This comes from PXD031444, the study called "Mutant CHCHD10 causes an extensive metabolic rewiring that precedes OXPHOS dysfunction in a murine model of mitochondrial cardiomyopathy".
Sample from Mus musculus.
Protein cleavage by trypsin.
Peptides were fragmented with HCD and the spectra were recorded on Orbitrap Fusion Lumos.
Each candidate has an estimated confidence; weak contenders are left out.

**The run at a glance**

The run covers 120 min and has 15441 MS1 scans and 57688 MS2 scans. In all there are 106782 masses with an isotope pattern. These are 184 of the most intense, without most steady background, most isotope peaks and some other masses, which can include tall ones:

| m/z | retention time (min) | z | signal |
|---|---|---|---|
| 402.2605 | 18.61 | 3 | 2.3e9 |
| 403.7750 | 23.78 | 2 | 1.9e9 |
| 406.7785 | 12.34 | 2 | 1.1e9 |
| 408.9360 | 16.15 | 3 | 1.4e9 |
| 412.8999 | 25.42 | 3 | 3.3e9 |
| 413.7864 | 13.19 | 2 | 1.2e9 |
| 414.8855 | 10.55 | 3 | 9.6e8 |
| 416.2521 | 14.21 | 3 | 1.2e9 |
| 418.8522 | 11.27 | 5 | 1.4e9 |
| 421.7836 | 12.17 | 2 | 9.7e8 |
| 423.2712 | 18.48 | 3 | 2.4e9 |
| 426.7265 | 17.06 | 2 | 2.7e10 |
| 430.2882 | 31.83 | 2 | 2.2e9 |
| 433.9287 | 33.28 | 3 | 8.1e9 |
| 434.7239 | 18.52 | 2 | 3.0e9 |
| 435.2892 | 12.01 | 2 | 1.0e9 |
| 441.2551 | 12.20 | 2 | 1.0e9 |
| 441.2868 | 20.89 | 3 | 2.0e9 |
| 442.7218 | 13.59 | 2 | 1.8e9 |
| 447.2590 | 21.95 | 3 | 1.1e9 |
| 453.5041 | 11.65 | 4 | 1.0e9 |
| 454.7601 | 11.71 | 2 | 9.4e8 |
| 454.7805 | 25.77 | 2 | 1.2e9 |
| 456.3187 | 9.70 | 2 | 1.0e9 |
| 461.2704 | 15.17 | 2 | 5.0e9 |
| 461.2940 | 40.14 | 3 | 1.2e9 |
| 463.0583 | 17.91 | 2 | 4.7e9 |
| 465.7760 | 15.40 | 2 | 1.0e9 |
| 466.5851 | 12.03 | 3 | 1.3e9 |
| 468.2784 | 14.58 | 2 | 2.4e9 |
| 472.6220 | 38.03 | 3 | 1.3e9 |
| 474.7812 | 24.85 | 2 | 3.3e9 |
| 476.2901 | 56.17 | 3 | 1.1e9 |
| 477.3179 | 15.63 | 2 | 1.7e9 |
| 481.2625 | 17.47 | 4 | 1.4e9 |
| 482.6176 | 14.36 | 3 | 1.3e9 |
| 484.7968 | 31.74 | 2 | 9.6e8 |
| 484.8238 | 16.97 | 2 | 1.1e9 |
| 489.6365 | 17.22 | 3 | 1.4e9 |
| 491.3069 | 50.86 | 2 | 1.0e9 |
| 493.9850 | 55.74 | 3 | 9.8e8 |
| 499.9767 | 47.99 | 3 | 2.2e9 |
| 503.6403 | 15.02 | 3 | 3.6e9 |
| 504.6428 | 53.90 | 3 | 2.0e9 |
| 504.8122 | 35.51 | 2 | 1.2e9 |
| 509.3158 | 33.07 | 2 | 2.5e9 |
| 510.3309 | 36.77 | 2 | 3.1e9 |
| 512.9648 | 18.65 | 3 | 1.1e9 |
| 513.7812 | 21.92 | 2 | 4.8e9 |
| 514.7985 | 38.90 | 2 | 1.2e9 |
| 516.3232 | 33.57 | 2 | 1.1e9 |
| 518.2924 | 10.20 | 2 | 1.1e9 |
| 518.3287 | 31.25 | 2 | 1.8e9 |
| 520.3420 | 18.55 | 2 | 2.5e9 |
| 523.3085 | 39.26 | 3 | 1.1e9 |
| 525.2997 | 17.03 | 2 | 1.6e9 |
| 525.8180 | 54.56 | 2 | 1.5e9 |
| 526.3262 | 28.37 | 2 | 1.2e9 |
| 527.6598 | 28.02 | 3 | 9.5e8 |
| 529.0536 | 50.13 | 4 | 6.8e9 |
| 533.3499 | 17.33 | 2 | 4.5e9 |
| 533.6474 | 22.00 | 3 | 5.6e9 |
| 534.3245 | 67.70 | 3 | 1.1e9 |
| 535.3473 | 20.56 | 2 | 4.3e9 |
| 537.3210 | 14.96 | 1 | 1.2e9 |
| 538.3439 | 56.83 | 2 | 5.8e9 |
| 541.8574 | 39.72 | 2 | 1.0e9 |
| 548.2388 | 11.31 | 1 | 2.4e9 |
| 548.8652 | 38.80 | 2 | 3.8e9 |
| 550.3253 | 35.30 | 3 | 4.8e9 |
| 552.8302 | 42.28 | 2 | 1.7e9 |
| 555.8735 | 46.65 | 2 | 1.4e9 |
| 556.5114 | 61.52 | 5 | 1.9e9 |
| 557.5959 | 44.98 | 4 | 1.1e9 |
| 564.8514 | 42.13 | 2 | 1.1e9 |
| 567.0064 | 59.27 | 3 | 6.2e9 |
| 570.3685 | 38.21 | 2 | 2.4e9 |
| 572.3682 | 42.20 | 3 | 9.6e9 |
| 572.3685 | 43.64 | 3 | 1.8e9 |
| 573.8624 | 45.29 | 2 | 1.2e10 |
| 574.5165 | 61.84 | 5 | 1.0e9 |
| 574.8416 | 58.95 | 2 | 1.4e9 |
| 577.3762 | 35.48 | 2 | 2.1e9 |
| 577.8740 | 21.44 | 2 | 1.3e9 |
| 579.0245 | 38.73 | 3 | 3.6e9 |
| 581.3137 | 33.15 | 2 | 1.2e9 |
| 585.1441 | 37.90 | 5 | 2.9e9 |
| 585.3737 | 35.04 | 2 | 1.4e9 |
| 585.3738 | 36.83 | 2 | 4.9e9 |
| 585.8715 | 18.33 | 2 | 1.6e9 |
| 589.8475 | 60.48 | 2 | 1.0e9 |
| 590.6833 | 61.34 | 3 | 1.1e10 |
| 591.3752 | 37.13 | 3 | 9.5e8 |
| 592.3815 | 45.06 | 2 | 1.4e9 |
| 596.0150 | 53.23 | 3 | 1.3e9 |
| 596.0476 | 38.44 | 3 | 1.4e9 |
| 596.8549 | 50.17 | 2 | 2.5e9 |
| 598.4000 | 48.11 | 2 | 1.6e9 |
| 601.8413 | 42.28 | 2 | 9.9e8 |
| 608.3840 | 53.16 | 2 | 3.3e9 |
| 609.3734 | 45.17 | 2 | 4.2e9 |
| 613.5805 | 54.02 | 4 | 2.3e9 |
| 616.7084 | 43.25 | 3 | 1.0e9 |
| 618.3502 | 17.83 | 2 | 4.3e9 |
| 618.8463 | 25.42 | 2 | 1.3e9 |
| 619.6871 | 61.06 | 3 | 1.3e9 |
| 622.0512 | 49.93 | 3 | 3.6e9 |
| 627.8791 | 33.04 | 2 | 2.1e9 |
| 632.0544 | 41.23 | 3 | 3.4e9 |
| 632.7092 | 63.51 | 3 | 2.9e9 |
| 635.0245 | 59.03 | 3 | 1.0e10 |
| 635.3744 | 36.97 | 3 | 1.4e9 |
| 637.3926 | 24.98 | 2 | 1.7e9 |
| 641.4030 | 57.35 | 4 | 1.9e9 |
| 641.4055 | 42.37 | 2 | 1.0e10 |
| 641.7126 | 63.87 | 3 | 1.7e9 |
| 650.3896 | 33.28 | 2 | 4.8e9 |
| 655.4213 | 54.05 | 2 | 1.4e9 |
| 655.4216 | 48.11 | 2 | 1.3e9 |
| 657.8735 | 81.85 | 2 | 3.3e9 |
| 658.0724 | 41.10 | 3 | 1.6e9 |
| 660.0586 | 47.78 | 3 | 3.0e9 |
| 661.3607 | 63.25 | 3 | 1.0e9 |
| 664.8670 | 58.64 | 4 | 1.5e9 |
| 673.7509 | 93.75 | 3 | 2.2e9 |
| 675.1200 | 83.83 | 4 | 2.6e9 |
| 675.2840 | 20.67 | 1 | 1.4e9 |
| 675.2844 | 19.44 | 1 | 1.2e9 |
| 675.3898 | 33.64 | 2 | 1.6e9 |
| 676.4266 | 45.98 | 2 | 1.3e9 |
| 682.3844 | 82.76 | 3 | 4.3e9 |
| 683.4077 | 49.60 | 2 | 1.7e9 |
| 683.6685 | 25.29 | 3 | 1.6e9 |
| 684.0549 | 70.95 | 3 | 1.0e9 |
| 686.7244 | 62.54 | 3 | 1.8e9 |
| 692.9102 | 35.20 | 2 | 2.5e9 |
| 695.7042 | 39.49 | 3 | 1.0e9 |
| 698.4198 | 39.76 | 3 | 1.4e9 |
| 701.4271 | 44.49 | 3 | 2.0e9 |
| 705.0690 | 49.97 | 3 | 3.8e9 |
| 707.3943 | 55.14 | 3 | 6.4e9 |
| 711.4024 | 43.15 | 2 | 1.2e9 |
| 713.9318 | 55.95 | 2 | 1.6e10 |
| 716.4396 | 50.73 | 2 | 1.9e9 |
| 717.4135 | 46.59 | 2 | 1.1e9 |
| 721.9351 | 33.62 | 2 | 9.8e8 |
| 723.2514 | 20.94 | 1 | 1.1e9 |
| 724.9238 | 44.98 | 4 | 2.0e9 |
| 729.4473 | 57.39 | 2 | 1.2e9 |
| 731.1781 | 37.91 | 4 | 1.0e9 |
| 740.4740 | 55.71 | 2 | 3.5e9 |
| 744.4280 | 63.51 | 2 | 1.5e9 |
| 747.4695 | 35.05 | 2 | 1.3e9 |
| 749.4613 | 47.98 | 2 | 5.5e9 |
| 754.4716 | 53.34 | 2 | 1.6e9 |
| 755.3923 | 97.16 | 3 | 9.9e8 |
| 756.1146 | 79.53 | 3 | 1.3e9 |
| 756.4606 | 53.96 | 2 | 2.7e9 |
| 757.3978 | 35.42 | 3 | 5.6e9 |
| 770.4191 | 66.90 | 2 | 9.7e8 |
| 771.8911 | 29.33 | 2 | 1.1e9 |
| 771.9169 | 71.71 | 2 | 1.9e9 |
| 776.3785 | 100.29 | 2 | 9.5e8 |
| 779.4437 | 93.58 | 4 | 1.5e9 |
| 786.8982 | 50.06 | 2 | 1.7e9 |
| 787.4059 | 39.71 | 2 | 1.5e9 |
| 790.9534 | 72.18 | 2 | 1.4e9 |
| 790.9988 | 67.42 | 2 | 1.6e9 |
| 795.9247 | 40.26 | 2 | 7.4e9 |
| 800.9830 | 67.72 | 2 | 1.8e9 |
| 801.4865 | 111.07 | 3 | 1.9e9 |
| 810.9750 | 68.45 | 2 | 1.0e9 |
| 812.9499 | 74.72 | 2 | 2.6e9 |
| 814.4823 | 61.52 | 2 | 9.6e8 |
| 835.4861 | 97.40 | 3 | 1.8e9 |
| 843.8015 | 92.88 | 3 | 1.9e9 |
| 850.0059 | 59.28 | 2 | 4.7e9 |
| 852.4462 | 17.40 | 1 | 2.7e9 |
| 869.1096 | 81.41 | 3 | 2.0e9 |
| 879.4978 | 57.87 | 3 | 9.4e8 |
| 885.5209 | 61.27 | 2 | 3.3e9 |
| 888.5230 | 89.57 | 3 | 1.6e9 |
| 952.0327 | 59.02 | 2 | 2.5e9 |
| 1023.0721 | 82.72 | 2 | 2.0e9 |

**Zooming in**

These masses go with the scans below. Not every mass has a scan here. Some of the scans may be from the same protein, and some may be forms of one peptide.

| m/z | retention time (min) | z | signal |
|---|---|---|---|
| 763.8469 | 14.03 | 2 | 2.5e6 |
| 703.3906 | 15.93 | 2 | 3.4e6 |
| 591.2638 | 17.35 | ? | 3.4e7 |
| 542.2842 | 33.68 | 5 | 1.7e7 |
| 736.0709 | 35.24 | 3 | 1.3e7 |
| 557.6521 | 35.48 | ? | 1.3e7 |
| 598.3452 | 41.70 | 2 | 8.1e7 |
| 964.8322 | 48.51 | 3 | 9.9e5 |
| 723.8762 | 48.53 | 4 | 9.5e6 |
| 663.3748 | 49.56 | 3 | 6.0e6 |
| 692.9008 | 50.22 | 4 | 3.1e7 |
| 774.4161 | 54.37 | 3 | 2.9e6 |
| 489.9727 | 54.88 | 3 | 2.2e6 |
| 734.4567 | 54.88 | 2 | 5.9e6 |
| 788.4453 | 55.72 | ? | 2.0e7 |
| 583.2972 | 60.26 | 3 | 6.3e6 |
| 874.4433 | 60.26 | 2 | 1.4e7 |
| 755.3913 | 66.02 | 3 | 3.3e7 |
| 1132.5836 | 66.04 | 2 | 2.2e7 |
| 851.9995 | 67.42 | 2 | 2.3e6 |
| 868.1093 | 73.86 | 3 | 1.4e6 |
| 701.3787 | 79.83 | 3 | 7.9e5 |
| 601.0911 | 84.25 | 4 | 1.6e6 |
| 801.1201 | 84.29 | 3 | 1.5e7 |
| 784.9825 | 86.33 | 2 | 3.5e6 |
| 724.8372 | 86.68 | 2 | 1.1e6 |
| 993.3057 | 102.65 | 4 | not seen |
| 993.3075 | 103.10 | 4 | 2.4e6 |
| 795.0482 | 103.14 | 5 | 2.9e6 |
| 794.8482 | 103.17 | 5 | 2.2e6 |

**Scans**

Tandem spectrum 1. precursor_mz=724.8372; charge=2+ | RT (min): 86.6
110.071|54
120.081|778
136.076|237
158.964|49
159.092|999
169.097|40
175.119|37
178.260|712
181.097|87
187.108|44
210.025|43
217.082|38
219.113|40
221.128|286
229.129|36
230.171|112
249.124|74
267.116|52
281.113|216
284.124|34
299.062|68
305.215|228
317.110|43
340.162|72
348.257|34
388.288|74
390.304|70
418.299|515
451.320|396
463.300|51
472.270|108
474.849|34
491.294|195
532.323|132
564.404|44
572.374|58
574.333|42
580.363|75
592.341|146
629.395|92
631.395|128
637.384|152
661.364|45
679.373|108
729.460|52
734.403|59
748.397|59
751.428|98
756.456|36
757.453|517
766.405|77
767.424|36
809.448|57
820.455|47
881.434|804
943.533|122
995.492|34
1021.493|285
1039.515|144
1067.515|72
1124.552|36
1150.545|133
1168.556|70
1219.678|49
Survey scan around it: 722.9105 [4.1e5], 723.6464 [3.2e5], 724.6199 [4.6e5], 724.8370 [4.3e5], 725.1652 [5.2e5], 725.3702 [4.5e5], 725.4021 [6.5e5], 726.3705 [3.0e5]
What each peak is: 281.11: y2 +FD; 491.29: b1 +(tmtpro)-W; 592.34: b2 +T; 679.37: b3 +S; 766.41: b4 +S; 881.43: b5 +D; 1067.52: b6 +W; 1168.56: b7 +T; 574.33: b2-H2O; 661.36: b3-H2O; 748.40: b4-H2O; 1150.55: b7-H2O; 463.30: a1; 1039.52: a6; 120.08: imm. F; 159.09: imm. W; 305.22: intact tag
Putative peptide: (tmtpro)-WTSSDWTFD
Reliability: 0.99
Source protein: Kynurenine--oxoglutarate transaminase 3 (Kyat3, Q71RI9)

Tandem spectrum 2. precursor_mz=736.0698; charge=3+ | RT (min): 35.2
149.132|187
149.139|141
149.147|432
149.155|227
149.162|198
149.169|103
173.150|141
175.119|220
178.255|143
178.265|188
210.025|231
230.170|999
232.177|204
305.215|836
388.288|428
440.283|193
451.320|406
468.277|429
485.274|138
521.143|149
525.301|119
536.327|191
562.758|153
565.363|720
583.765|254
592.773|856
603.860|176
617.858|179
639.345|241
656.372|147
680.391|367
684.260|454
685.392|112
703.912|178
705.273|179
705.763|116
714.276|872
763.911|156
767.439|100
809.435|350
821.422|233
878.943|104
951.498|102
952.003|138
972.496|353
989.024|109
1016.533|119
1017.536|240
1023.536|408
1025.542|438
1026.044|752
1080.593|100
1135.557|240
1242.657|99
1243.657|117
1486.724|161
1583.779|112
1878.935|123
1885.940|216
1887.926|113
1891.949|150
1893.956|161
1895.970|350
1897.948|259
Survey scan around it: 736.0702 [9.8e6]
What each peak is: 451.32: y1 +K(tmtpro); 565.36: y2 +N; 680.39: y3 +D; 809.44: y4 +E; 972.50: y5 +Y; 1135.56: y6 +Y; 468.28: b1 +(tmtpro)-Y; 525.30: b2 +G; 639.35: b3 +N; 536.33: b4 2+ +K(tmtpro); 617.86: b5 2+ +Y; 763.91: b7 2+ +YE; 821.42: b8 2+ +D; 440.28: a1; 767.44: internal-GNK(tmtpro)Y; 305.22: intact tag
Putative peptide: (tmtpro)-YGNK(tmtpro)YYEDNK(tmtpro)
Reliability: 0.99
Source protein: NADH dehydrogenase [ubiquinone] 1 alpha subcomplex subunit 12 (Ndufa12, Q7TMF3)

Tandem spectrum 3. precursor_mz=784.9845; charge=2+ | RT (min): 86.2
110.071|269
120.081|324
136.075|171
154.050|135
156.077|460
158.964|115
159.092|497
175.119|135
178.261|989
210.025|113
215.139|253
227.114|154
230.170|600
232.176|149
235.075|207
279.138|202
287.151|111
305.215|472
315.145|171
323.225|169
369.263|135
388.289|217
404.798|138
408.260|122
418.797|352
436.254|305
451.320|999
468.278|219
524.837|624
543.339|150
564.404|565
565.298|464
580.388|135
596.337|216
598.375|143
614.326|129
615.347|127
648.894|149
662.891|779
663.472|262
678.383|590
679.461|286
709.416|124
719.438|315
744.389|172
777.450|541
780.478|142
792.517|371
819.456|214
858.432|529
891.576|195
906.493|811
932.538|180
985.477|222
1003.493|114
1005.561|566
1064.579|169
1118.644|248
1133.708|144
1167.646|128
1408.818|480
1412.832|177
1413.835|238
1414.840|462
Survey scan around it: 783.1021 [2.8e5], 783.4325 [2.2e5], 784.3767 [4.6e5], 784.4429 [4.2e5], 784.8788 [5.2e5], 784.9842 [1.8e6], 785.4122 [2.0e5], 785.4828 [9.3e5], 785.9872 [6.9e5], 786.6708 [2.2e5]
What each peak is: 451.32: y1 +K(tmtpro); 564.40: y2 +L; 663.47: y3 +V; 792.52: y4 +E; 891.58: y5 +V; 1133.71: y7 +EL; 436.25: b1 +(tmtpro)-M; 565.30: b2 +E; 678.38: b3 +L; 777.45: b4 +V; 906.49: b5 +E; 1005.56: b6 +V; 1118.64: b7 +L; 408.26: a1; 305.22: intact tag
Putative peptide: (tmtpro)-MELVEVLK(tmtpro)
Reliability: 0.99
Source protein: NADH dehydrogenase [ubiquinone] 1 alpha subcomplex subunit 12 (Ndufa12, Q7TMF3)

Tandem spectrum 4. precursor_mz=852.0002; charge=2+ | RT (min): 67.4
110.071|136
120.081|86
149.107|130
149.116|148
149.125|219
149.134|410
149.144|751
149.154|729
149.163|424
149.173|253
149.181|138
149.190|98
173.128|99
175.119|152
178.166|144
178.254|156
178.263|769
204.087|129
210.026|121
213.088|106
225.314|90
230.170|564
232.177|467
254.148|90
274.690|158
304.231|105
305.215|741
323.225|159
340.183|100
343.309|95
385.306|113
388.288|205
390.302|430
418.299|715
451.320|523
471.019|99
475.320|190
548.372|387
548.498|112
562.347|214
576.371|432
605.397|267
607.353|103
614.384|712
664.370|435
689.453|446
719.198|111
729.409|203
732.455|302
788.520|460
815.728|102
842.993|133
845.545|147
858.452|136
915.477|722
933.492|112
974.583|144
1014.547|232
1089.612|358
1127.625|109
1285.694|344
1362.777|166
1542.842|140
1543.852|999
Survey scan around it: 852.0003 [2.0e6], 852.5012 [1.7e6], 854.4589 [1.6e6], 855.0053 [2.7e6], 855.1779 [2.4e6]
What each peak is: 614.38: y2 +K(tmtpro)Y; 729.41: y3 +D; 858.45: y4 +E; 915.48: y5 +G; 1014.55: y6 +V; 1127.63: y7 +L; 1285.69: y9 +GT; 418.30: b1 +(tmtpro)-I; 475.32: b2 +G; 576.37: b3 +T; 689.45: b4 +L; 788.52: b5 +V; 845.55: b6 +G; 974.58: b7 +E; 1089.61: b8 +D; 390.30: a1; 548.37: a3; 842.99: precursor-H2O 2+; 305.22: intact tag
Putative peptide: (tmtpro)-IGTLVGEDK(tmtpro)Y
Reliability: 0.99
Source protein: NADH dehydrogenase [ubiquinone] 1 alpha subcomplex subunit 12 (Ndufa12, Q7TMF3)

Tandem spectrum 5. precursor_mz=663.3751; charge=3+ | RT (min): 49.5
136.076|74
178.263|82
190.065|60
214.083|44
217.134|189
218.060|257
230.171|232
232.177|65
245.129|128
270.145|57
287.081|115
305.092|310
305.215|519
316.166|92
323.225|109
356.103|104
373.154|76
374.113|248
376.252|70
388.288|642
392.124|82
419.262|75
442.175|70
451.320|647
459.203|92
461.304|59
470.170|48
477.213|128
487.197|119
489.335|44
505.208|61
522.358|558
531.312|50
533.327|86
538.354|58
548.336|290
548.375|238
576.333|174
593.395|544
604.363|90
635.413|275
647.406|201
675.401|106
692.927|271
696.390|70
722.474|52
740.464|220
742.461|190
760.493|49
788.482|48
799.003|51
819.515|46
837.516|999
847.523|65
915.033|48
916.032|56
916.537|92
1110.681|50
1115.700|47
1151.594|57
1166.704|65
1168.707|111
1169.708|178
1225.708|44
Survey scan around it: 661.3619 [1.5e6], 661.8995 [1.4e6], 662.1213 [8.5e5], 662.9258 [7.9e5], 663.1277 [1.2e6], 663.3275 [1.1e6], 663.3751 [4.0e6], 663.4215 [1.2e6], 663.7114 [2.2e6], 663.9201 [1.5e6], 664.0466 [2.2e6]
What each peak is: 451.32: y1 +K(tmtpro); 522.36: y2 +A; 593.40: y3 +A; 740.46: y4 +F; 837.52: y5 +P; 419.26: y5 2+; 635.41: y6 2+ +K(tmtpro); 692.93: y7 2+ +D; 742.46: y8 2+ +V; 799.00: y9 2+ +L; 218.06: b2 +C(cam)G; 305.09: b3 +S; 392.12: b4 +S; 505.21: b5 +L; 287.08: b3-H2O; 374.11: b4-H2O; 487.20: b5-H2O; 190.07: a2; 477.21: a5; 217.13: internal-PF-CO; 245.13: internal-PF; 316.17: internal-PFA; 548.34: internal-DK(tmtpro); 647.41: internal-VDK(tmtpro); 760.49: internal-LVDK(tmtpro); 305.22: intact tag
Putative peptide: C(cam)GSSLVDK(tmtpro)PFAAK(tmtpro)
Reliability: 0.99
Source protein: Four and a half LIM domains protein 2 (Fhl2, O70433)

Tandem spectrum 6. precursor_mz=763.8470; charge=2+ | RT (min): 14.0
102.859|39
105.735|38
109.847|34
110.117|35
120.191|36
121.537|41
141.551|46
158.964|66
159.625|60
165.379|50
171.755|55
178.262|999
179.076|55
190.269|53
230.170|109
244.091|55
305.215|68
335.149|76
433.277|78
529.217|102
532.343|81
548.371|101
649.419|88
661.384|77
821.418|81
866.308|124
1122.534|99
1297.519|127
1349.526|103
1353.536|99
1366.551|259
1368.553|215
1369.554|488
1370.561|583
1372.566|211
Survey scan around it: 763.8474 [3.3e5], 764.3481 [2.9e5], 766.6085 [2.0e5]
What each peak is: 335.15: y2 +C(cam)R; 866.31: y6; 433.28: b2 +(tmtpro)-GA; 532.34: b3 +V; 661.38: b4 +E; 821.42: b5 +C(cam); 529.22: y4-NH3; 305.22: intact tag
Putative peptide: (tmtpro)-GAVEC(cam)C(cam)PNC(cam)R
Reliability: 0.90
Source protein: DnaJ homolog subfamily A member 1 (Dnaja1, P63037)

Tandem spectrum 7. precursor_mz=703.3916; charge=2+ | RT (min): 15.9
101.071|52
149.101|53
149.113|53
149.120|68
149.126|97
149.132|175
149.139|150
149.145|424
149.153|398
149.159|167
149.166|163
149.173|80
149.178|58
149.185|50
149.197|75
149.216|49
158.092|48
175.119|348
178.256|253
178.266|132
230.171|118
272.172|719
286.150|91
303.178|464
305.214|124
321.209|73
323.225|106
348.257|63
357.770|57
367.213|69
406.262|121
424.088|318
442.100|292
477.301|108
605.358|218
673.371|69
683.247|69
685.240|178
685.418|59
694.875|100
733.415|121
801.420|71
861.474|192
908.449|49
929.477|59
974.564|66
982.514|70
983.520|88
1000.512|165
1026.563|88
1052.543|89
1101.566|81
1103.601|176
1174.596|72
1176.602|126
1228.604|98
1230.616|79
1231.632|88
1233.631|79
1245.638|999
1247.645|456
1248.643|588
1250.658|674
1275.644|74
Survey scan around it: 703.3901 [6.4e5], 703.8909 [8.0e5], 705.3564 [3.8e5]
What each peak is: 175.12: y1 +R; 303.18: y2 +Q; 673.37: y5 +QLE; 801.42: y6 +Q; 929.48: y7 +Q; 1000.51: y8 +A; 406.26: b1 +(tmtpro)-T; 477.30: b2 +A; 605.36: b3 +Q; 733.42: b4 +Q; 861.47: b5 +Q; 974.56: b6 +L; 1103.60: b7 +E; 158.09: y1-NH3; 286.15: y2-NH3; 982.51: y8-H2O; 694.88: precursor-NH3 2+; 101.07: imm. Q; 305.21: intact tag
Putative peptide: (tmtpro)-TAQQQLEQR
Reliability: 0.99
Source protein: Ermin (Ermn, Q5EBJ4)

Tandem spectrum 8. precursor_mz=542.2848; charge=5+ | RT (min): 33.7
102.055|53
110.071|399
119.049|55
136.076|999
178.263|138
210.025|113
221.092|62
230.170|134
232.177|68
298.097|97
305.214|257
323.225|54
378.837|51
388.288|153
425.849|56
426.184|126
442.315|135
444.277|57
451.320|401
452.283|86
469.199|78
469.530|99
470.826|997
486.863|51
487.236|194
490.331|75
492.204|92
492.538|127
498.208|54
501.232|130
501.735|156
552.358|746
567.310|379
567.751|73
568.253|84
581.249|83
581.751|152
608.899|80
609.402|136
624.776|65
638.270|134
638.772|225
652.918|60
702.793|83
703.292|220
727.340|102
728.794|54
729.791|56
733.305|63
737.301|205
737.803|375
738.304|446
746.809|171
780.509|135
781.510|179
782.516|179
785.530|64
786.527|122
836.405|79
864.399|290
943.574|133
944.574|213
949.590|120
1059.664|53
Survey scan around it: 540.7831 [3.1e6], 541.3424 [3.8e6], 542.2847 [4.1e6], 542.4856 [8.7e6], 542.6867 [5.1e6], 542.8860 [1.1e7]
What each peak is: 451.32: y1 +K(tmtpro); 442.32: y2 2+ +K(tmtpro); 470.83: y3 2+ +G; 552.36: y4 2+ +Y; 608.90: y5 2+ +L; 452.28: b1 +(tmtpro)-F; 567.31: b2 +D; 727.34: b3 +C(cam); 864.40: b4 +H; 501.23: b5 2+ +H; 581.25: b6 2+ +C(cam); 638.27: b7 2+ +N; 425.85: b7 3+; 702.79: b8 2+ +E; 737.30: b9-H2O 2+; 836.41: a4; 221.09: internal-YG; 298.10: internal-C(cam)H; 490.33: internal-GK(tmtpro); 102.06: imm. E; 110.07: imm. H; 136.08: imm. Y; 305.21: intact tag; 501.74: b5 2+ isotope
Putative peptide: (tmtpro)-FDC(cam)HHC(cam)NESLYGK(tmtpro)K(tmtpro)
Reliability: 0.99
Source protein: Four and a half LIM domains protein 2 (Fhl2, O70433)

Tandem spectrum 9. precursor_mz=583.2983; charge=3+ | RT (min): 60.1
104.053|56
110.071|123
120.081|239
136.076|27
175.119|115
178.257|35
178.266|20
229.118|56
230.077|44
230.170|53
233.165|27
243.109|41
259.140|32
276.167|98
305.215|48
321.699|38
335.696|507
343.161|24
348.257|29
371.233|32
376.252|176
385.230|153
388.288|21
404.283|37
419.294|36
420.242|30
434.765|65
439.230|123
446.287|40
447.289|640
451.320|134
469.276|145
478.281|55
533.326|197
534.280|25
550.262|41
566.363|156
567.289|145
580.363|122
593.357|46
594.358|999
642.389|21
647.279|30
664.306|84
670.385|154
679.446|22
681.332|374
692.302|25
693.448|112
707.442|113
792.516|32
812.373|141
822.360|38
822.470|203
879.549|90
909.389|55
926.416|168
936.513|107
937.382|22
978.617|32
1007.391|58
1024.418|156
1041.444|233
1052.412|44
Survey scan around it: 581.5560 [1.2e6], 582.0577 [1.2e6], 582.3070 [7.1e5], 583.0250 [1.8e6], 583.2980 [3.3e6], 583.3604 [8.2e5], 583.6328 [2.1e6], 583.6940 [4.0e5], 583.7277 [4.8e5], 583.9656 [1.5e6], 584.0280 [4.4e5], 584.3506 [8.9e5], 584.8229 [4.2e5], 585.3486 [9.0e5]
What each peak is: 175.12: y1 +R; 276.17: y2 +T; 439.23: y3 +Y; 567.29: y4 +Q; 681.33: y5 +N; 812.37: y6 +M; 926.42: y7 +N; 1041.44: y8 +D; 376.25: b1 +(tmtpro)-A; 447.29: b2 +A; 594.36: b3 +F; 707.44: b4 +I; 822.47: b5 +D; 936.51: b6 +N; 259.14: y2-NH3; 550.26: y4-NH3; 664.31: y5-NH3; 909.39: y7-NH3; 1024.42: y8-NH3; 348.26: a1; 419.29: a2; 566.36: a3; 679.45: a4; 229.12: internal-ID; 230.08: internal-DN; 243.11: internal-NQ; 343.16: internal-IDN; 104.05: imm. M; 120.08: imm. F; 136.08: imm. Y; 305.22: intact tag
Putative peptide: (tmtpro)-AAFIDNMNQYTR
Reliability: 0.99
Source protein: Kynurenine--oxoglutarate transaminase 3 (Kyat3, Q71RI9)
Likely interfering peptide: (tmtpro)-VEHVVSVLEK(tmtpro), 3+, precursor 583.03. Ions: 451.32: y1; 533.33: b2; 580.36: y2; 670.39: b3; 693.45: y3; 792.52: y4; 879.55: y5; 978.62: y6

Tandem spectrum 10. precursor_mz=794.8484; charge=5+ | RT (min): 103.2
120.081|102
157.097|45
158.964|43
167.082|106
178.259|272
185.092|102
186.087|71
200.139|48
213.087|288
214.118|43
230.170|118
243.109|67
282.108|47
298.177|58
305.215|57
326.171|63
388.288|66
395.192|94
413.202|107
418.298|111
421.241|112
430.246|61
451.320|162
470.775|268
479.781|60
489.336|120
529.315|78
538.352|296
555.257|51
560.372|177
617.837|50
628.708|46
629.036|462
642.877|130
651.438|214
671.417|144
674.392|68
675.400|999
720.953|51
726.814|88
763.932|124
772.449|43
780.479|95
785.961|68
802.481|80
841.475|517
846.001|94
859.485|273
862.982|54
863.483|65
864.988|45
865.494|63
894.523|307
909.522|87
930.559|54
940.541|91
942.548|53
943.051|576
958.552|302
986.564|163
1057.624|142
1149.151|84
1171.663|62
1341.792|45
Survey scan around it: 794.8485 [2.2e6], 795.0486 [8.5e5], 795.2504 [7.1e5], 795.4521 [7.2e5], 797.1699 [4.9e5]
What each peak is: 451.32: y1 +K(tmtpro); 538.35: y2 +S; 651.44: y3 +L; 780.48: y4 +E; 909.52: y5 +E; 671.42: y6 2+ +K(tmtpro); 720.95: y7 2+ +V; 802.48: y8 2+ +Y; 846.00: y9 2+ +S; 894.52: y10 2+ +P; 943.05: y11 2+ +P; 629.04: y11 3+; 986.56: y12 2+ +S; 1149.15: y15 2+ +PDI; 418.30: b1 +(tmtpro)-L; 489.34: b2 +A; 560.37: b3 +A; 675.40: b4 +D; 772.45: b5 +P; 859.49: b6 +S; 958.55: b7 +V; 1057.62: b8 +V; 1171.66: b9 +N; 841.48: b6-H2O; 940.54: b7-H2O; 930.56: a7; 157.10: internal-PS-CO; 167.08: internal-PS-H2O; 185.09: internal-PS; 186.09: internal-GQ; 213.09: internal-DP; 214.12: internal-VN; 243.11: internal-GQG; 298.18: internal-ISP; 326.17: internal-PDI; 413.20: internal-PDIS; 120.08: imm. F; 305.22: intact tag
Putative peptide: (tmtpro)-LAADPSVVNLGQGFPDISPPSYVK(tmtpro)EELSK(tmtpro)
Reliability: 0.99
Source protein: Kynurenine--oxoglutarate transaminase 3 (Kyat3, Q71RI9)

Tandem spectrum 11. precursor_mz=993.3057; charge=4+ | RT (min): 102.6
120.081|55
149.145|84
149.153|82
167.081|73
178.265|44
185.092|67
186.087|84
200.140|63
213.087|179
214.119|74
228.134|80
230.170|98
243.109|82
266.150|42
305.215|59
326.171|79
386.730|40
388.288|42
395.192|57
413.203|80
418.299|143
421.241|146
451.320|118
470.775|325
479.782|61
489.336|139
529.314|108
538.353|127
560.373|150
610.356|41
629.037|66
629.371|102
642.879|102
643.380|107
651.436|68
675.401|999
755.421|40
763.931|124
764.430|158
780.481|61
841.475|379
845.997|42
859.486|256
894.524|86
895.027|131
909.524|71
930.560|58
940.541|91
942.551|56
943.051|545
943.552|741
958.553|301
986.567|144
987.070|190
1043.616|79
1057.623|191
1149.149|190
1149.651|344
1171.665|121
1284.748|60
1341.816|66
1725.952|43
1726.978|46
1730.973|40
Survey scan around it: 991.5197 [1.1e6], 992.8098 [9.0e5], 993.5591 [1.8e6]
The same neutral mass as scan 10, at another charge. Recurring here: scan 10's y4, y5, y9 2+, y10 2+, y11 2+, y11 3+, y12 2+ and y15 2+.
What each peak is: 451.32: y1 +K(tmtpro); 538.35: y2 +S; 651.44: y3 +L; 780.48: y4 +E; 909.52: y5 +E; 1341.82: y6 +K(tmtpro); 846.00: y9 2+ +SYV; 894.52: y10 2+ +P; 943.05: y11 2+ +P; 629.04: y11 3+; 986.57: y12 2+ +S; 1149.15: y15 2+ +PDI; 418.30: b1 +(tmtpro)-L; 489.34: b2 +A; 560.37: b3 +A; 675.40: b4 +D; 859.49: b6 +PS; 958.55: b7 +V; 1057.62: b8 +V; 1171.67: b9 +N; 1284.75: b10 +L; 841.48: b6-H2O; 940.54: b7-H2O; 930.56: a7; 167.08: internal-PS-H2O; 185.09: internal-PS; 186.09: internal-GQ; 200.14: internal-NL-CO; 213.09: internal-DP; 214.12: internal-VN; 228.13: internal-NL; 243.11: internal-GQG; 326.17: internal-PDI; 413.20: internal-PDIS; 610.36: internal-PSVVNL; 120.08: imm. F; 305.22: intact tag; 629.37: y11 3+ isotope; 895.03: y10 2+ isotope; 943.55: y11 2+ isotope; 987.07: y12 2+ isotope; 1149.65: y15 2+ isotope
Putative peptide: (tmtpro)-LAADPSVVNLGQGFPDISPPSYVK(tmtpro)EELSK(tmtpro)
Reliability: 0.99
Source protein: Kynurenine--oxoglutarate transaminase 3 (Kyat3, Q71RI9)

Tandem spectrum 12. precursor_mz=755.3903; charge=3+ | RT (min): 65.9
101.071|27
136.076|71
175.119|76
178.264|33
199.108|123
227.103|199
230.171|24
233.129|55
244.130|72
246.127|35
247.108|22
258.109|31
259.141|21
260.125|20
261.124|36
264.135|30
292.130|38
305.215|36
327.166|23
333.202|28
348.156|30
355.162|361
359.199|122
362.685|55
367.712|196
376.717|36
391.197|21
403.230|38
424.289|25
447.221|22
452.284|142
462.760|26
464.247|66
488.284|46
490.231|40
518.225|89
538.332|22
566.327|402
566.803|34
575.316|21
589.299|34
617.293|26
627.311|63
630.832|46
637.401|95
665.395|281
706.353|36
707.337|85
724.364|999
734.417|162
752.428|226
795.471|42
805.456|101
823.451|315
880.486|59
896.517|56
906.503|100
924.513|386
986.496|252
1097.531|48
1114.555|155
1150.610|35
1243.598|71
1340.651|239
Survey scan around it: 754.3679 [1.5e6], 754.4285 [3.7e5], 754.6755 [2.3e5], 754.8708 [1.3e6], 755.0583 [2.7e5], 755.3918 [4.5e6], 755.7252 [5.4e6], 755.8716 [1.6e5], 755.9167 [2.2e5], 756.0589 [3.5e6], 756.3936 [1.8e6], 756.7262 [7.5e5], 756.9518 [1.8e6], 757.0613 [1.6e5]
What each peak is: 175.12: y1 +R; 464.25: y4 +STT; 627.31: y5 +Y; 724.36: y6 +P; 362.69: y6 2+; 986.50: y8 +YV; 1114.56: y9 +Q; 1243.60: y10 +E; 1340.65: y11 +P; 452.28: b1 +(tmtpro)-F; 566.33: b2 +N; 665.40: b3 +V; 752.43: b4 +S; 924.51: b6 +AT; 1150.61: b8 +PE; 259.14: y2-NH3; 447.22: y4-NH3; 706.35: y6-H2O; 707.34: y6-NH3; 1097.53: y9-NH3; 734.42: b4-H2O; 805.46: b5-H2O; 906.50: b6-H2O; 424.29: a1; 538.33: a2; 637.40: a3; 896.52: a6; 199.11: internal-TP; 227.10: internal-PE; 233.13: internal-PY-CO; 258.11: internal-EQ; 260.13: internal-SAT; 261.12: internal-PY; 264.14: internal-QY-CO; 292.13: internal-QY; 348.16: internal-PYS; 355.16: internal-PEQ; 391.20: internal-QYV; 518.23: internal-PEQY; 617.29: internal-PEQYV; 101.07: imm. Q; 136.08: imm. Y; 305.22: intact tag
Putative peptide: (tmtpro)-FNVSATPEQYVPYSTTR
Reliability: 0.99
Source protein: NADH dehydrogenase [ubiquinone] 1 alpha subcomplex subunit 12 (Ndufa12, Q7TMF3)

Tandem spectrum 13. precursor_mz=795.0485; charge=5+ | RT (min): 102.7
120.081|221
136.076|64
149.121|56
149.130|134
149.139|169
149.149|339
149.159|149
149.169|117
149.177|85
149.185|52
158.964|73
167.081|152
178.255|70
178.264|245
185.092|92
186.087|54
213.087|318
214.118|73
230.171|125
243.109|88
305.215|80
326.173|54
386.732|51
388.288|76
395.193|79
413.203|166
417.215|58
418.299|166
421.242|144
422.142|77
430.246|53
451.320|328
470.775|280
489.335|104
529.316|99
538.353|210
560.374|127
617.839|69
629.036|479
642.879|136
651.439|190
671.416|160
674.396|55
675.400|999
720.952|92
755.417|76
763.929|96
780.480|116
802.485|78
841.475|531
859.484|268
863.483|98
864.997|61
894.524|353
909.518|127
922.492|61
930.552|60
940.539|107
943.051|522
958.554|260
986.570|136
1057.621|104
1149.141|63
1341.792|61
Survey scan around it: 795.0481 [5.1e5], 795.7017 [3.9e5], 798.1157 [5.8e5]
What each peak is: 451.32: y1 +K(tmtpro); 538.35: y2 +S; 651.44: y3 +L; 780.48: y4 +E; 909.52: y5 +E; 671.42: y6 2+ +K(tmtpro); 720.95: y7 2+ +V; 802.49: y8 2+ +Y; 894.52: y10 2+ +PS; 943.05: y11 2+ +P; 629.04: y11 3+; 986.57: y12 2+ +S; 1149.14: y15 2+ +PDI; 418.30: b1 +(tmtpro)-L; 489.34: b2 +A; 560.37: b3 +A; 675.40: b4 +D; 859.48: b6 +PS; 958.55: b7 +V; 1057.62: b8 +V; 841.48: b6-H2O; 940.54: b7-H2O; 167.08: internal-PS-H2O; 185.09: internal-PS; 186.09: internal-GQ; 213.09: internal-DP; 214.12: internal-VN; 243.11: internal-GQG; 326.17: internal-PDI; 413.20: internal-PDIS; 120.08: imm. F; 136.08: imm. Y; 305.22: intact tag
Putative peptide: (tmtpro)-LAADPSVVNLGQGFPDISPPSYVK(tmtpro)EELSK(tmtpro) via the M+1 peak
Reliability: 0.99
Source protein: Kynurenine--oxoglutarate transaminase 3 (Kyat3, Q71RI9)

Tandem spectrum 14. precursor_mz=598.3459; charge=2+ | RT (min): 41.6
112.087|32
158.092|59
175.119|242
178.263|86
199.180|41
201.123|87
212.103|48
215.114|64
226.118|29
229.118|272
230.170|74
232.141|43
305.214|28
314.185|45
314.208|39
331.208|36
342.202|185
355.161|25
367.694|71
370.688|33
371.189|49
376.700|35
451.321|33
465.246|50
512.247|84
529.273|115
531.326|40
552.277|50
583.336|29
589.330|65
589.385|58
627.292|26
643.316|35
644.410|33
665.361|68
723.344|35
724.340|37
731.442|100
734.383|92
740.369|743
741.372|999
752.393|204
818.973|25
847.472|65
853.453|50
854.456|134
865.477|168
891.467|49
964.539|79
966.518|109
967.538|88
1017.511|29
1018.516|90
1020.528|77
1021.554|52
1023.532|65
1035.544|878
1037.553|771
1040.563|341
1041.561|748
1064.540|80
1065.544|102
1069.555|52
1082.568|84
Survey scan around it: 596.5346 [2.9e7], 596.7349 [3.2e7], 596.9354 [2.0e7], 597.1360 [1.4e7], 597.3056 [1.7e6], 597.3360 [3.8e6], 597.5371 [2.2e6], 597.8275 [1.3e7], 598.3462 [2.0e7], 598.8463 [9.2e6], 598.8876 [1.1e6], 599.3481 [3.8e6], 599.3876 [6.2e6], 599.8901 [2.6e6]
What each peak is: 175.12: y1 +R; 232.14: y2 +G; 331.21: y3 +V; 531.33: y5 +SL; 644.41: y6 +L; 731.44: y7 +S; 465.25: b1 +(tmtpro)-C(cam); 552.28: b2 +S; 665.36: b3 +L; 752.39: b4 +S; 865.48: b5 +L; 964.54: b6 +V; 158.09: y1-NH3; 215.11: y2-NH3; 314.19: y3-NH3; 734.38: b4-H2O; 847.47: b5-H2O; 112.09: imm. R-NH3; 305.21: intact tag
Putative peptide: (tmtpro)-C(cam)SLSLVGR
Reliability: 0.99
Source protein: Four and a half LIM domains protein 2 (Fhl2, O70433)

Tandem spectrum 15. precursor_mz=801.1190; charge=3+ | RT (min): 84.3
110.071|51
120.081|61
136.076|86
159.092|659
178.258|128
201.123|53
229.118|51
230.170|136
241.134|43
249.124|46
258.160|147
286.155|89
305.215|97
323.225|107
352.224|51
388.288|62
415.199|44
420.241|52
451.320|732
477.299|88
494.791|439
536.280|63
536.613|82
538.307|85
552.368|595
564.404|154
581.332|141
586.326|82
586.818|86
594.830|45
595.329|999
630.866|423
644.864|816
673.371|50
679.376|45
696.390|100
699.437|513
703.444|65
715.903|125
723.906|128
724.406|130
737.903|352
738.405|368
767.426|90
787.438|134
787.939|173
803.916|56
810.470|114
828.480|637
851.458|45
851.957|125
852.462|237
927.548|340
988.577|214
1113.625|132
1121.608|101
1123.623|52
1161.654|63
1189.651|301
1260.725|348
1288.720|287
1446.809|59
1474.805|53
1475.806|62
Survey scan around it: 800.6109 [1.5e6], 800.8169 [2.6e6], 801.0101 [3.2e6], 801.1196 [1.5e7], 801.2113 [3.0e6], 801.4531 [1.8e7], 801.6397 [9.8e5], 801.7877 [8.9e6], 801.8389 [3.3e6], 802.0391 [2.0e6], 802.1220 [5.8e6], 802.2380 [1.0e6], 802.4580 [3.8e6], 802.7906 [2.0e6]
What each peak is: 451.32: y1 +K(tmtpro); 552.37: y2 +T; 699.44: y3 +F; 828.48: y4 +E; 927.55: y5 +V; 1113.63: y6 +W; 703.44: b3 +(tmtpro)-RIE; 352.22: b3 2+; 988.58: b6 +GLD; 494.79: b6 2+; 538.31: b7 2+ +S; 1189.65: b8 +N; 595.33: b8 2+; 1288.72: b9 +V; 644.86: b9 2+; 1474.81: b10 +W; 737.90: b10 2+; 787.44: b11 2+ +V; 851.96: b12 2+ +E; 810.47: y4-H2O; 586.33: b8-H2O 2+; 586.82: b8-NH3 2+; 1161.65: a8; 1260.73: a9; 1446.81: a10; 201.12: internal-LD-CO; 229.12: internal-LD; 249.12: internal-FT; 258.16: internal-VW-CO; 286.16: internal-VW; 415.20: internal-WVE; 120.08: imm. F; 159.09: imm. W; 305.22: intact tag; 738.41: b10 2+ isotope; 787.94: b11 2+ isotope; 852.46: b12 2+ isotope; 1475.81: b10 isotope
Putative peptide: (tmtpro)-RIEGLDSNVWVEFTK(tmtpro)
Reliability: 0.99
Source protein: Kynurenine--oxoglutarate transaminase 3 (Kyat3, Q71RI9)

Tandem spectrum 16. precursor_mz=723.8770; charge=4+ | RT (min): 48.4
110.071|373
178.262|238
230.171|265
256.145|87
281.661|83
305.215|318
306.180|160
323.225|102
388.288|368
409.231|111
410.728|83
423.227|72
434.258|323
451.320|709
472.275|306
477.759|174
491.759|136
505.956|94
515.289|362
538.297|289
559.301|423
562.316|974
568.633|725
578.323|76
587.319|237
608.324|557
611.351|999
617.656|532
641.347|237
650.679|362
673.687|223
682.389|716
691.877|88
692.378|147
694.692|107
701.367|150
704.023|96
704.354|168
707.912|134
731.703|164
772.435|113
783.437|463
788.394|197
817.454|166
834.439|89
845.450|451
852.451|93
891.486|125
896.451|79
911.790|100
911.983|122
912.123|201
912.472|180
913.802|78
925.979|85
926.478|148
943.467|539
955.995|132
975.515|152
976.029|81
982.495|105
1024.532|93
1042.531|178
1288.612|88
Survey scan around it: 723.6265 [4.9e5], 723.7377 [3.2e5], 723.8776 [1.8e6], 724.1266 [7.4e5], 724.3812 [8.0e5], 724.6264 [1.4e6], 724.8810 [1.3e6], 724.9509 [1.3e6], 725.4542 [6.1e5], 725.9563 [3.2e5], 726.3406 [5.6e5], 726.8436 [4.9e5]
What each peak is: 451.32: y1 +K(tmtpro); 611.35: y2 +C(cam); 306.18: y2 2+; 682.39: y3 +A; 783.44: y4 +T; 943.47: y5 +C(cam); 1042.53: y6 +V; 956.00: y10 2+; 1024.53: y11 2+ +H; 434.26: b1 +(tmtpro)-E; 562.32: b2 +Q; 845.45: b4 +PW; 491.76: b5 2+ +H; 707.91: b6 2+ +K(tmtpro); 472.28: b6 3+; 772.44: b7 2+ +E; 515.29: b7 3+; 852.45: b8 2+ +C(cam); 568.63: b8 3+; 925.98: b9 2+ +F; 617.66: b9 3+; 975.52: b10 2+ +V; 650.68: b10 3+; 704.02: b11 3+ +C(cam); 817.45: a4; 110.07: imm. H; 305.22: intact tag; 704.35: b11 3+ isotope; 926.48: b9 2+ isotope
Putative peptide: (tmtpro)-EQPWHK(tmtpro)EC(cam)FVC(cam)TAC(cam)K(tmtpro)
Reliability: 0.99
Source protein: Four and a half LIM domains protein 2 (Fhl2, O70433)

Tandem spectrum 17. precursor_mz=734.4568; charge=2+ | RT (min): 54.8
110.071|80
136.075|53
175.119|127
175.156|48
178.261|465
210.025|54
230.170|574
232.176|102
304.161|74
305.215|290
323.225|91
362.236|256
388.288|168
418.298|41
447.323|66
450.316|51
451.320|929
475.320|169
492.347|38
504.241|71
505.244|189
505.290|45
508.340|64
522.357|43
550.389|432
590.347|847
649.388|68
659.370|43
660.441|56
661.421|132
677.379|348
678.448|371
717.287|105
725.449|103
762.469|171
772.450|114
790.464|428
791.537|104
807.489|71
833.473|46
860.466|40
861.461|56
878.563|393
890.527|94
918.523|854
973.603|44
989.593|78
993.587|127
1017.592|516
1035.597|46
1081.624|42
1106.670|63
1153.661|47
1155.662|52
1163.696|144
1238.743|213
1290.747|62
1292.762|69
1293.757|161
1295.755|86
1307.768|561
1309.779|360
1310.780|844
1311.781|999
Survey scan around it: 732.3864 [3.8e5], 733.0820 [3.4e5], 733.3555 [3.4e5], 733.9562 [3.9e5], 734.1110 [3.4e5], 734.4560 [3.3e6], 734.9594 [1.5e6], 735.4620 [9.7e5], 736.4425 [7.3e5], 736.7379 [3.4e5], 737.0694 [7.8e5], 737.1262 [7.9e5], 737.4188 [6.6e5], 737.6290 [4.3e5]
What each peak is: 451.32: y1 +K(tmtpro); 550.39: y2 +V; 678.45: y3 +Q; 791.54: y4 +L; 878.56: y5 +S; 993.59: y6 +D; 1106.67: y7 +L; 362.24: b1 +(tmtpro)-G; 475.32: b2 +L; 590.35: b3 +D; 677.38: b4 +S; 790.46: b5 +L; 918.52: b6 +Q; 1017.59: b7 +V; 660.44: y3-H2O; 661.42: y3-NH3; 659.37: b4-H2O; 772.45: b5-H2O; 447.32: a2; 649.39: a4; 762.47: a5; 890.53: a6; 989.59: a7; 725.45: precursor-H2O 2+; 305.22: intact tag
Putative peptide: (tmtpro)-GLDSLQVK(tmtpro)
Reliability: 0.99
Source protein: Protein FAM185A (Fam185a, Q7TPD2)

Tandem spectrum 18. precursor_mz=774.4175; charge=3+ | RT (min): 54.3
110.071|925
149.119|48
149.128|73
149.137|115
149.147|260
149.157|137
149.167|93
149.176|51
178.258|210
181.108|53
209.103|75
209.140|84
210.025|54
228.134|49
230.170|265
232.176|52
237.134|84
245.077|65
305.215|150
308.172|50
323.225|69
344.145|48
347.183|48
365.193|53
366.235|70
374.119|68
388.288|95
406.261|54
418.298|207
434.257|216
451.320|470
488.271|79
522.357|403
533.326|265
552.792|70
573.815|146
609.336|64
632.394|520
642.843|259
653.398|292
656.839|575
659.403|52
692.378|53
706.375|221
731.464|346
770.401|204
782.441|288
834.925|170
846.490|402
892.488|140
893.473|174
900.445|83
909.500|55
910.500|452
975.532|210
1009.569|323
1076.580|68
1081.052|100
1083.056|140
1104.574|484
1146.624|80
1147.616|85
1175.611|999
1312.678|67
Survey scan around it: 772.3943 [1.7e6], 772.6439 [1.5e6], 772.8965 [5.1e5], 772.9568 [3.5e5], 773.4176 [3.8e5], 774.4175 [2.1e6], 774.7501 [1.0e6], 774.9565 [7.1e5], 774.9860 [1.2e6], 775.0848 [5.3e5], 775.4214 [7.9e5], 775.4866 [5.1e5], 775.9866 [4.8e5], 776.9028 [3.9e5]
What each peak is: 451.32: y1 +K(tmtpro); 522.36: y2 +A; 653.40: y3 +M; 782.44: y4 +E; 910.50: y5 +Q; 1009.57: y6 +V; 1146.62: y7 +H; 573.82: y7 2+; 609.34: y8 2+ +A; 434.26: b1 +(tmtpro)-E; 533.33: b2 +V; 632.39: b3 +V; 731.46: b4 +V; 846.49: b5 +D; 975.53: b6 +E; 1104.57: b7 +E; 1175.61: b8 +A; 1312.68: b9 +H; 656.84: b9 2+; 706.38: b10 2+ +V; 770.40: b11 2+ +Q; 834.93: b12 2+ +E; 900.45: b13 2+ +M; 892.49: y5-H2O; 893.47: y5-NH3; 406.26: a1; 1076.58: a7; 1147.62: a8; 181.11: internal-AH-CO; 209.10: internal-AH; 209.14: internal-HV-CO; 228.13: internal-VQ; 237.13: internal-HV; 245.08: internal-DE; 308.17: internal-AHV; 344.15: internal-VDE; 365.19: internal-HVQ; 374.12: internal-DEE; 110.07: imm. H; 305.22: intact tag
Putative peptide: (tmtpro)-EVVVDEEAHVQEMAK(tmtpro)
Reliability: 0.99
Source protein: Protein FAM185A (Fam185a, Q7TPD2)

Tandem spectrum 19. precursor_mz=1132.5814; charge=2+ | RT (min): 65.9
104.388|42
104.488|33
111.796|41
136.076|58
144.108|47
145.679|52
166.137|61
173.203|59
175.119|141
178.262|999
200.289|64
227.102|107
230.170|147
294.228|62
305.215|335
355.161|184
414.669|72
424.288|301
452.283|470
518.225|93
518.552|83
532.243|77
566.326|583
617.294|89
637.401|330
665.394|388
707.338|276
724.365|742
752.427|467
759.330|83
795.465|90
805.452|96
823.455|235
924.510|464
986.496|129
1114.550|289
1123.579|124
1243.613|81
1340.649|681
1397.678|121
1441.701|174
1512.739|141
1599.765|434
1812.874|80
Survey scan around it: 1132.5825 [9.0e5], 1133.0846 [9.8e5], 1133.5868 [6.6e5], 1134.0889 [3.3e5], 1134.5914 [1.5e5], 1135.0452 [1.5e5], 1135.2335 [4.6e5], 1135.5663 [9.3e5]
The same neutral mass as scan 12, at another charge and at about the same time. The peaks in common include that scan's b3, b4, b6, y1, y6, y8, y9 and y11.
What each peak is: 175.12: y1 +R; 724.37: y6; 986.50: y8 +YV; 1114.55: y9 +Q; 1340.65: y11 +PE; 1512.74: y13 +AT; 1599.77: y14 +S; 1812.87: y16 +NV; 452.28: b1 +(tmtpro)-F; 566.33: b2 +N; 665.39: b3 +V; 752.43: b4 +S; 924.51: b6 +AT; 707.34: y6-NH3; 805.45: b5-H2O; 424.29: a1; 637.40: a3; 1123.58: precursor-H2O 2+; 227.10: internal-PE; 355.16: internal-PEQ; 518.23: internal-PEQY; 617.29: internal-PEQYV; 136.08: imm. Y; 305.22: intact tag
Putative peptide: (tmtpro)-FNVSATPEQYVPYSTTR
Reliability: 0.99
Source protein: NADH dehydrogenase [ubiquinone] 1 alpha subcomplex subunit 12 (Ndufa12, Q7TMF3)

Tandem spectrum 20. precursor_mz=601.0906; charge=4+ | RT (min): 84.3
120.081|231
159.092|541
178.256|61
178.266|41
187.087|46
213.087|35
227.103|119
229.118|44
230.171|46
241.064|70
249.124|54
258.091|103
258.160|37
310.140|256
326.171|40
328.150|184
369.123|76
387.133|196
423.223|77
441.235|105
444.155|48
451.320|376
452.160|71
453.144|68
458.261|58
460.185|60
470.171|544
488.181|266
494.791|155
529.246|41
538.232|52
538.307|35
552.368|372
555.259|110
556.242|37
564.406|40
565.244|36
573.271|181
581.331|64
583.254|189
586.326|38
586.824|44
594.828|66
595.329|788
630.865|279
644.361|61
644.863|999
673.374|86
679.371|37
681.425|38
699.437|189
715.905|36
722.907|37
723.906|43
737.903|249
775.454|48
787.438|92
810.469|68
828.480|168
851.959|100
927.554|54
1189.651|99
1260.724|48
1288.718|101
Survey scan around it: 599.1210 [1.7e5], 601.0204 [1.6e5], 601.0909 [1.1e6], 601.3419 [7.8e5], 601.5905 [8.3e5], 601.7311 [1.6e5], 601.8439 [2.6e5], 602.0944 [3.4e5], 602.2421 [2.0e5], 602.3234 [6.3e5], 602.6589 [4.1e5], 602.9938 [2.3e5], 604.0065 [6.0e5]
The same neutral mass as scan 15, at another charge and at about the same time. The peaks in common include that scan's b10 2+, b11 2+, b12 2+, y1, y2, y3, y4 and y5.
What each peak is: 451.32: y1 +K(tmtpro); 552.37: y2 +T; 699.44: y3 +F; 828.48: y4 +E; 927.55: y5 +V; 494.79: b6 2+; 538.31: b7 2+ +S; 1189.65: b8 +N; 595.33: b8 2+; 1288.72: b9 +V; 644.86: b9 2+; 737.90: b10 2+ +W; 787.44: b11 2+ +V; 851.96: b12 2+ +E; 681.43: y3-H2O; 810.47: y4-H2O; 586.33: b8-H2O 2+; 1260.72: a9; 229.12: internal-LD; 249.12: internal-FT; 120.08: imm. F; 159.09: imm. W; 586.82: b8-H2O 2+ isotope
Putative peptide: (tmtpro)-RIEGLDSNVWVEFTK(tmtpro)
Reliability: 0.99
Source protein: Kynurenine--oxoglutarate transaminase 3 (Kyat3, Q71RI9)

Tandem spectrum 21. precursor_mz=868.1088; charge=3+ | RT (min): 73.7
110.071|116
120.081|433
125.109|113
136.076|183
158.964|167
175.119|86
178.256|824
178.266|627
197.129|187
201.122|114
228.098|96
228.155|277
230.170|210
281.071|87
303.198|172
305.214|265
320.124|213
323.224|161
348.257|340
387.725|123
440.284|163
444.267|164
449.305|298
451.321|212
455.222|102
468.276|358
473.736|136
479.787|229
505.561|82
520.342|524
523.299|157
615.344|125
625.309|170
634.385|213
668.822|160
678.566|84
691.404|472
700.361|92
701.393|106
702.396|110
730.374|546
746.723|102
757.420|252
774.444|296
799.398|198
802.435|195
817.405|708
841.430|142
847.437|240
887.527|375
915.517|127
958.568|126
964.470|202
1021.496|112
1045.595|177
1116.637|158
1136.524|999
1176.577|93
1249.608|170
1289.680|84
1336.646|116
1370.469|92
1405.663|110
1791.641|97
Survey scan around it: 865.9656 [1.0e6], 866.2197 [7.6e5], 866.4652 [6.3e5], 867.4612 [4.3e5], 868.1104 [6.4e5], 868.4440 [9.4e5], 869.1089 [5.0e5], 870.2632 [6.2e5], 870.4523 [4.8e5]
What each peak is: none
Putative peptide: not identified

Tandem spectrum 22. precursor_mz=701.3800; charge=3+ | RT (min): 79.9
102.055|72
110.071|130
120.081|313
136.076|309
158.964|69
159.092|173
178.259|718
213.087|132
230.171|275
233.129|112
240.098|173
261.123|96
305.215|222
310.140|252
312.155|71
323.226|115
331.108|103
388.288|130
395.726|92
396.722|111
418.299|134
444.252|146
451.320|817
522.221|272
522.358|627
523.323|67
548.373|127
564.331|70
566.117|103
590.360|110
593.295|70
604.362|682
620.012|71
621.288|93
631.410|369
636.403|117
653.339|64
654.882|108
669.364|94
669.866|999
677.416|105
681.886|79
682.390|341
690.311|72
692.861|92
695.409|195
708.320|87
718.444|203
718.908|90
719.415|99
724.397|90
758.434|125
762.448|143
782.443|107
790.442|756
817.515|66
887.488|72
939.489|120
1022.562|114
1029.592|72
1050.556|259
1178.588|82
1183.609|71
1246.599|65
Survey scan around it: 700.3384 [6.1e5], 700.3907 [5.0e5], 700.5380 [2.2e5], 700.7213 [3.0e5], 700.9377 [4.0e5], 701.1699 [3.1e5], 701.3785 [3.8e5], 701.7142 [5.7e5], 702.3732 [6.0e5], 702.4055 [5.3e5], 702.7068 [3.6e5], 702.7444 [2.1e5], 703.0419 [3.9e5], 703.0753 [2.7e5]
What each peak is: 451.32: y1 +K(tmtpro); 522.36: y2 +A; 682.39: y3 +C(cam); 939.49: y5 +EQ; 418.30: b1 +(tmtpro)-L; 604.36: b3 +AD; 790.44: b4 +W; 887.49: b5 +P; 1050.56: b6 +Y; 762.45: a4; 1022.56: a6; 102.06: imm. E; 136.08: imm. Y; 159.09: imm. W; 305.22: intact tag
Putative peptide: (tmtpro)-LADWPYIEQC(cam)AK(tmtpro)
Reliability: 0.99
Source protein: tRNA-dihydrouridine(47) synthase [NAD(P)(+)]-like (Dus3l, Q91XI1)

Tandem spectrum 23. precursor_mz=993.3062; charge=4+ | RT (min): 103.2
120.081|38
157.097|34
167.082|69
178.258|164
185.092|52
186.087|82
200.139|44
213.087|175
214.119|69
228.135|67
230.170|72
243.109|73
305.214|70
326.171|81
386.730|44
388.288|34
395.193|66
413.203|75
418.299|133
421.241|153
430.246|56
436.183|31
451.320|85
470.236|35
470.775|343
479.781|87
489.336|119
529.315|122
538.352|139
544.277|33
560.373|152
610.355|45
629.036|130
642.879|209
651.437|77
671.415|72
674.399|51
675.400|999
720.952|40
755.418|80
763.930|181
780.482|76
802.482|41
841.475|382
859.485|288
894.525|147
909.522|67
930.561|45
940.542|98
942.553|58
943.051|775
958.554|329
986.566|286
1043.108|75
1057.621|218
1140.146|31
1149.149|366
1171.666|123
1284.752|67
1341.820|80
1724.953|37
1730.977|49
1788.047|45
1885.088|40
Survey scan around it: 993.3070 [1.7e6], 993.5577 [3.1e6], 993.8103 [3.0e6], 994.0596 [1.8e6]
Same precursor as scan 11. The peaks in common include scan 11's y4, y5, y6, y10 2+, y11 2+, y11 3+, y12 2+ and y15 2+.
What each peak is: 451.32: y1 +K(tmtpro); 538.35: y2 +S; 651.44: y3 +L; 780.48: y4 +E; 909.52: y5 +E; 1341.82: y6 +K(tmtpro); 671.42: y6 2+; 720.95: y7 2+ +V; 802.48: y8 2+ +Y; 1788.05: y10 +PS; 894.53: y10 2+; 1885.09: y11 +P; 943.05: y11 2+; 629.04: y11 3+; 986.57: y12 2+ +S; 1043.11: y13 2+ +I; 1149.15: y15 2+ +PD; 418.30: b1 +(tmtpro)-L; 489.34: b2 +A; 560.37: b3 +A; 675.40: b4 +D; 859.49: b6 +PS; 958.55: b7 +V; 1057.62: b8 +V; 1171.67: b9 +N; 1284.75: b10 +L; 1140.15: y15-H2O 2+; 841.48: b6-H2O; 940.54: b7-H2O; 930.56: a7; 157.10: internal-PS-CO; 167.08: internal-PS-H2O; 185.09: internal-PS; 186.09: internal-GQ; 200.14: internal-NL-CO; 213.09: internal-DP; 214.12: internal-VN; 228.14: internal-NL; 243.11: internal-GQG; 326.17: internal-PDI; 413.20: internal-PDIS; 544.28: internal-PPSYV; 610.36: internal-PSVVNL; 120.08: imm. F; 305.21: intact tag
Putative peptide: (tmtpro)-LAADPSVVNLGQGFPDISPPSYVK(tmtpro)EELSK(tmtpro)
Reliability: 0.99
Source protein: Kynurenine--oxoglutarate transaminase 3 (Kyat3, Q71RI9)

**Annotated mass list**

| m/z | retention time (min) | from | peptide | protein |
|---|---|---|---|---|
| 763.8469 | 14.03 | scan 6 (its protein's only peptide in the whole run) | (tmtpro)-GAVEC(cam)C(cam)PNC(cam)R | Dnaja1 (rests on one peptide) |
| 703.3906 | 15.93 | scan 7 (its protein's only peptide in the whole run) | (tmtpro)-TAQQQLEQR | Ermn (rests on one peptide) |
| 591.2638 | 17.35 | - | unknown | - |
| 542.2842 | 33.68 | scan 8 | (tmtpro)-FDC(cam)HHC(cam)NESLYGK(tmtpro)K(tmtpro) | Fhl2 |
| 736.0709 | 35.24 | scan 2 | (tmtpro)-YGNK(tmtpro)YYEDNK(tmtpro) | Ndufa12 |
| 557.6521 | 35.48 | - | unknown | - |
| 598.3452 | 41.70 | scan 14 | (tmtpro)-C(cam)SLSLVGR | Fhl2 |
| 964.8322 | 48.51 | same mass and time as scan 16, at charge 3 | (tmtpro)-EQPWHK(tmtpro)EC(cam)FVC(cam)TAC(cam)K(tmtpro) | Fhl2 |
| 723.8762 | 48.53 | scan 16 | (tmtpro)-EQPWHK(tmtpro)EC(cam)FVC(cam)TAC(cam)K(tmtpro) | Fhl2 |
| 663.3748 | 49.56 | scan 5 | C(cam)GSSLVDK(tmtpro)PFAAK(tmtpro) | Fhl2 |
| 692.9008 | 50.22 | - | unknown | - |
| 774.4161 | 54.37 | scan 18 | (tmtpro)-EVVVDEEAHVQEMAK(tmtpro) | Fam185a |
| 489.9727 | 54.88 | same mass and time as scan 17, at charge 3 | (tmtpro)-GLDSLQVK(tmtpro) | Fam185a |
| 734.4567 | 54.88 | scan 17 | (tmtpro)-GLDSLQVK(tmtpro) | Fam185a |
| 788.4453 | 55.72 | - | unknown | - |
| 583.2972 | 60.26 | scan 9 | (tmtpro)-AAFIDNMNQYTR | Kyat3 |
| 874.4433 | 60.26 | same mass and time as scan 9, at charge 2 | (tmtpro)-AAFIDNMNQYTR | Kyat3 |
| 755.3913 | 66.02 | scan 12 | (tmtpro)-FNVSATPEQYVPYSTTR | Ndufa12 |
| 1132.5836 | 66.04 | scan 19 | (tmtpro)-FNVSATPEQYVPYSTTR | Ndufa12 |
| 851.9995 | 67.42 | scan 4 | (tmtpro)-IGTLVGEDK(tmtpro)Y | Ndufa12 |
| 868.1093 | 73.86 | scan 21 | unknown | - |
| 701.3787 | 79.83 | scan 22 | (tmtpro)-LADWPYIEQC(cam)AK(tmtpro) | Dus3l |
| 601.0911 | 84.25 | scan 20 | (tmtpro)-RIEGLDSNVWVEFTK(tmtpro) | Kyat3 |
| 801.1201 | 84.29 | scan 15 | (tmtpro)-RIEGLDSNVWVEFTK(tmtpro) | Kyat3 |
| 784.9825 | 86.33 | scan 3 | (tmtpro)-MELVEVLK(tmtpro) | Ndufa12 |
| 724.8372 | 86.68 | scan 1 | (tmtpro)-WTSSDWTFD | Kyat3 |
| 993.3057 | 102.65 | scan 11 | (tmtpro)-LAADPSVVNLGQGFPDISPPSYVK(tmtpro)EELSK(tmtpro) | Kyat3 |
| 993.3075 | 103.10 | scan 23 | (tmtpro)-LAADPSVVNLGQGFPDISPPSYVK(tmtpro)EELSK(tmtpro) | Kyat3 |
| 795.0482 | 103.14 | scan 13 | (tmtpro)-LAADPSVVNLGQGFPDISPPSYVK(tmtpro)EELSK(tmtpro) via the M+1 peak | Kyat3 |
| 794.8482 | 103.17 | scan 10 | (tmtpro)-LAADPSVVNLGQGFPDISPPSYVK(tmtpro)EELSK(tmtpro) | Kyat3 |

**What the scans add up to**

- Scans 1, 9, 10, 11, 13, 15, 20 and 23: 4 peptides of Kynurenine--oxoglutarate transaminase 3 (Kyat3, Q71RI9). These scans cover residues 45-100 and 189-197 of its 455 residues.
- Scans 2, 3, 4, 12 and 19: 4 peptides of NADH dehydrogenase [ubiquinone] 1 alpha subcomplex subunit 12 (Ndufa12, Q7TMF3). These scans cover residues 1-8, 35-53 and 115-131 of its 145 residues.
- Scans 5, 8, 14 and 16: 4 peptides of Four and a half LIM domains protein 2 (Fhl2, O70433). These scans cover residues 5-18, 71-83, 178-192 and 254-261 of its 279 residues.
- Scans 17 and 18: 2 peptides of Protein FAM185A (Fam185a, Q7TPD2). These scans cover residues 100-107 and 317-331 of its 378 residues.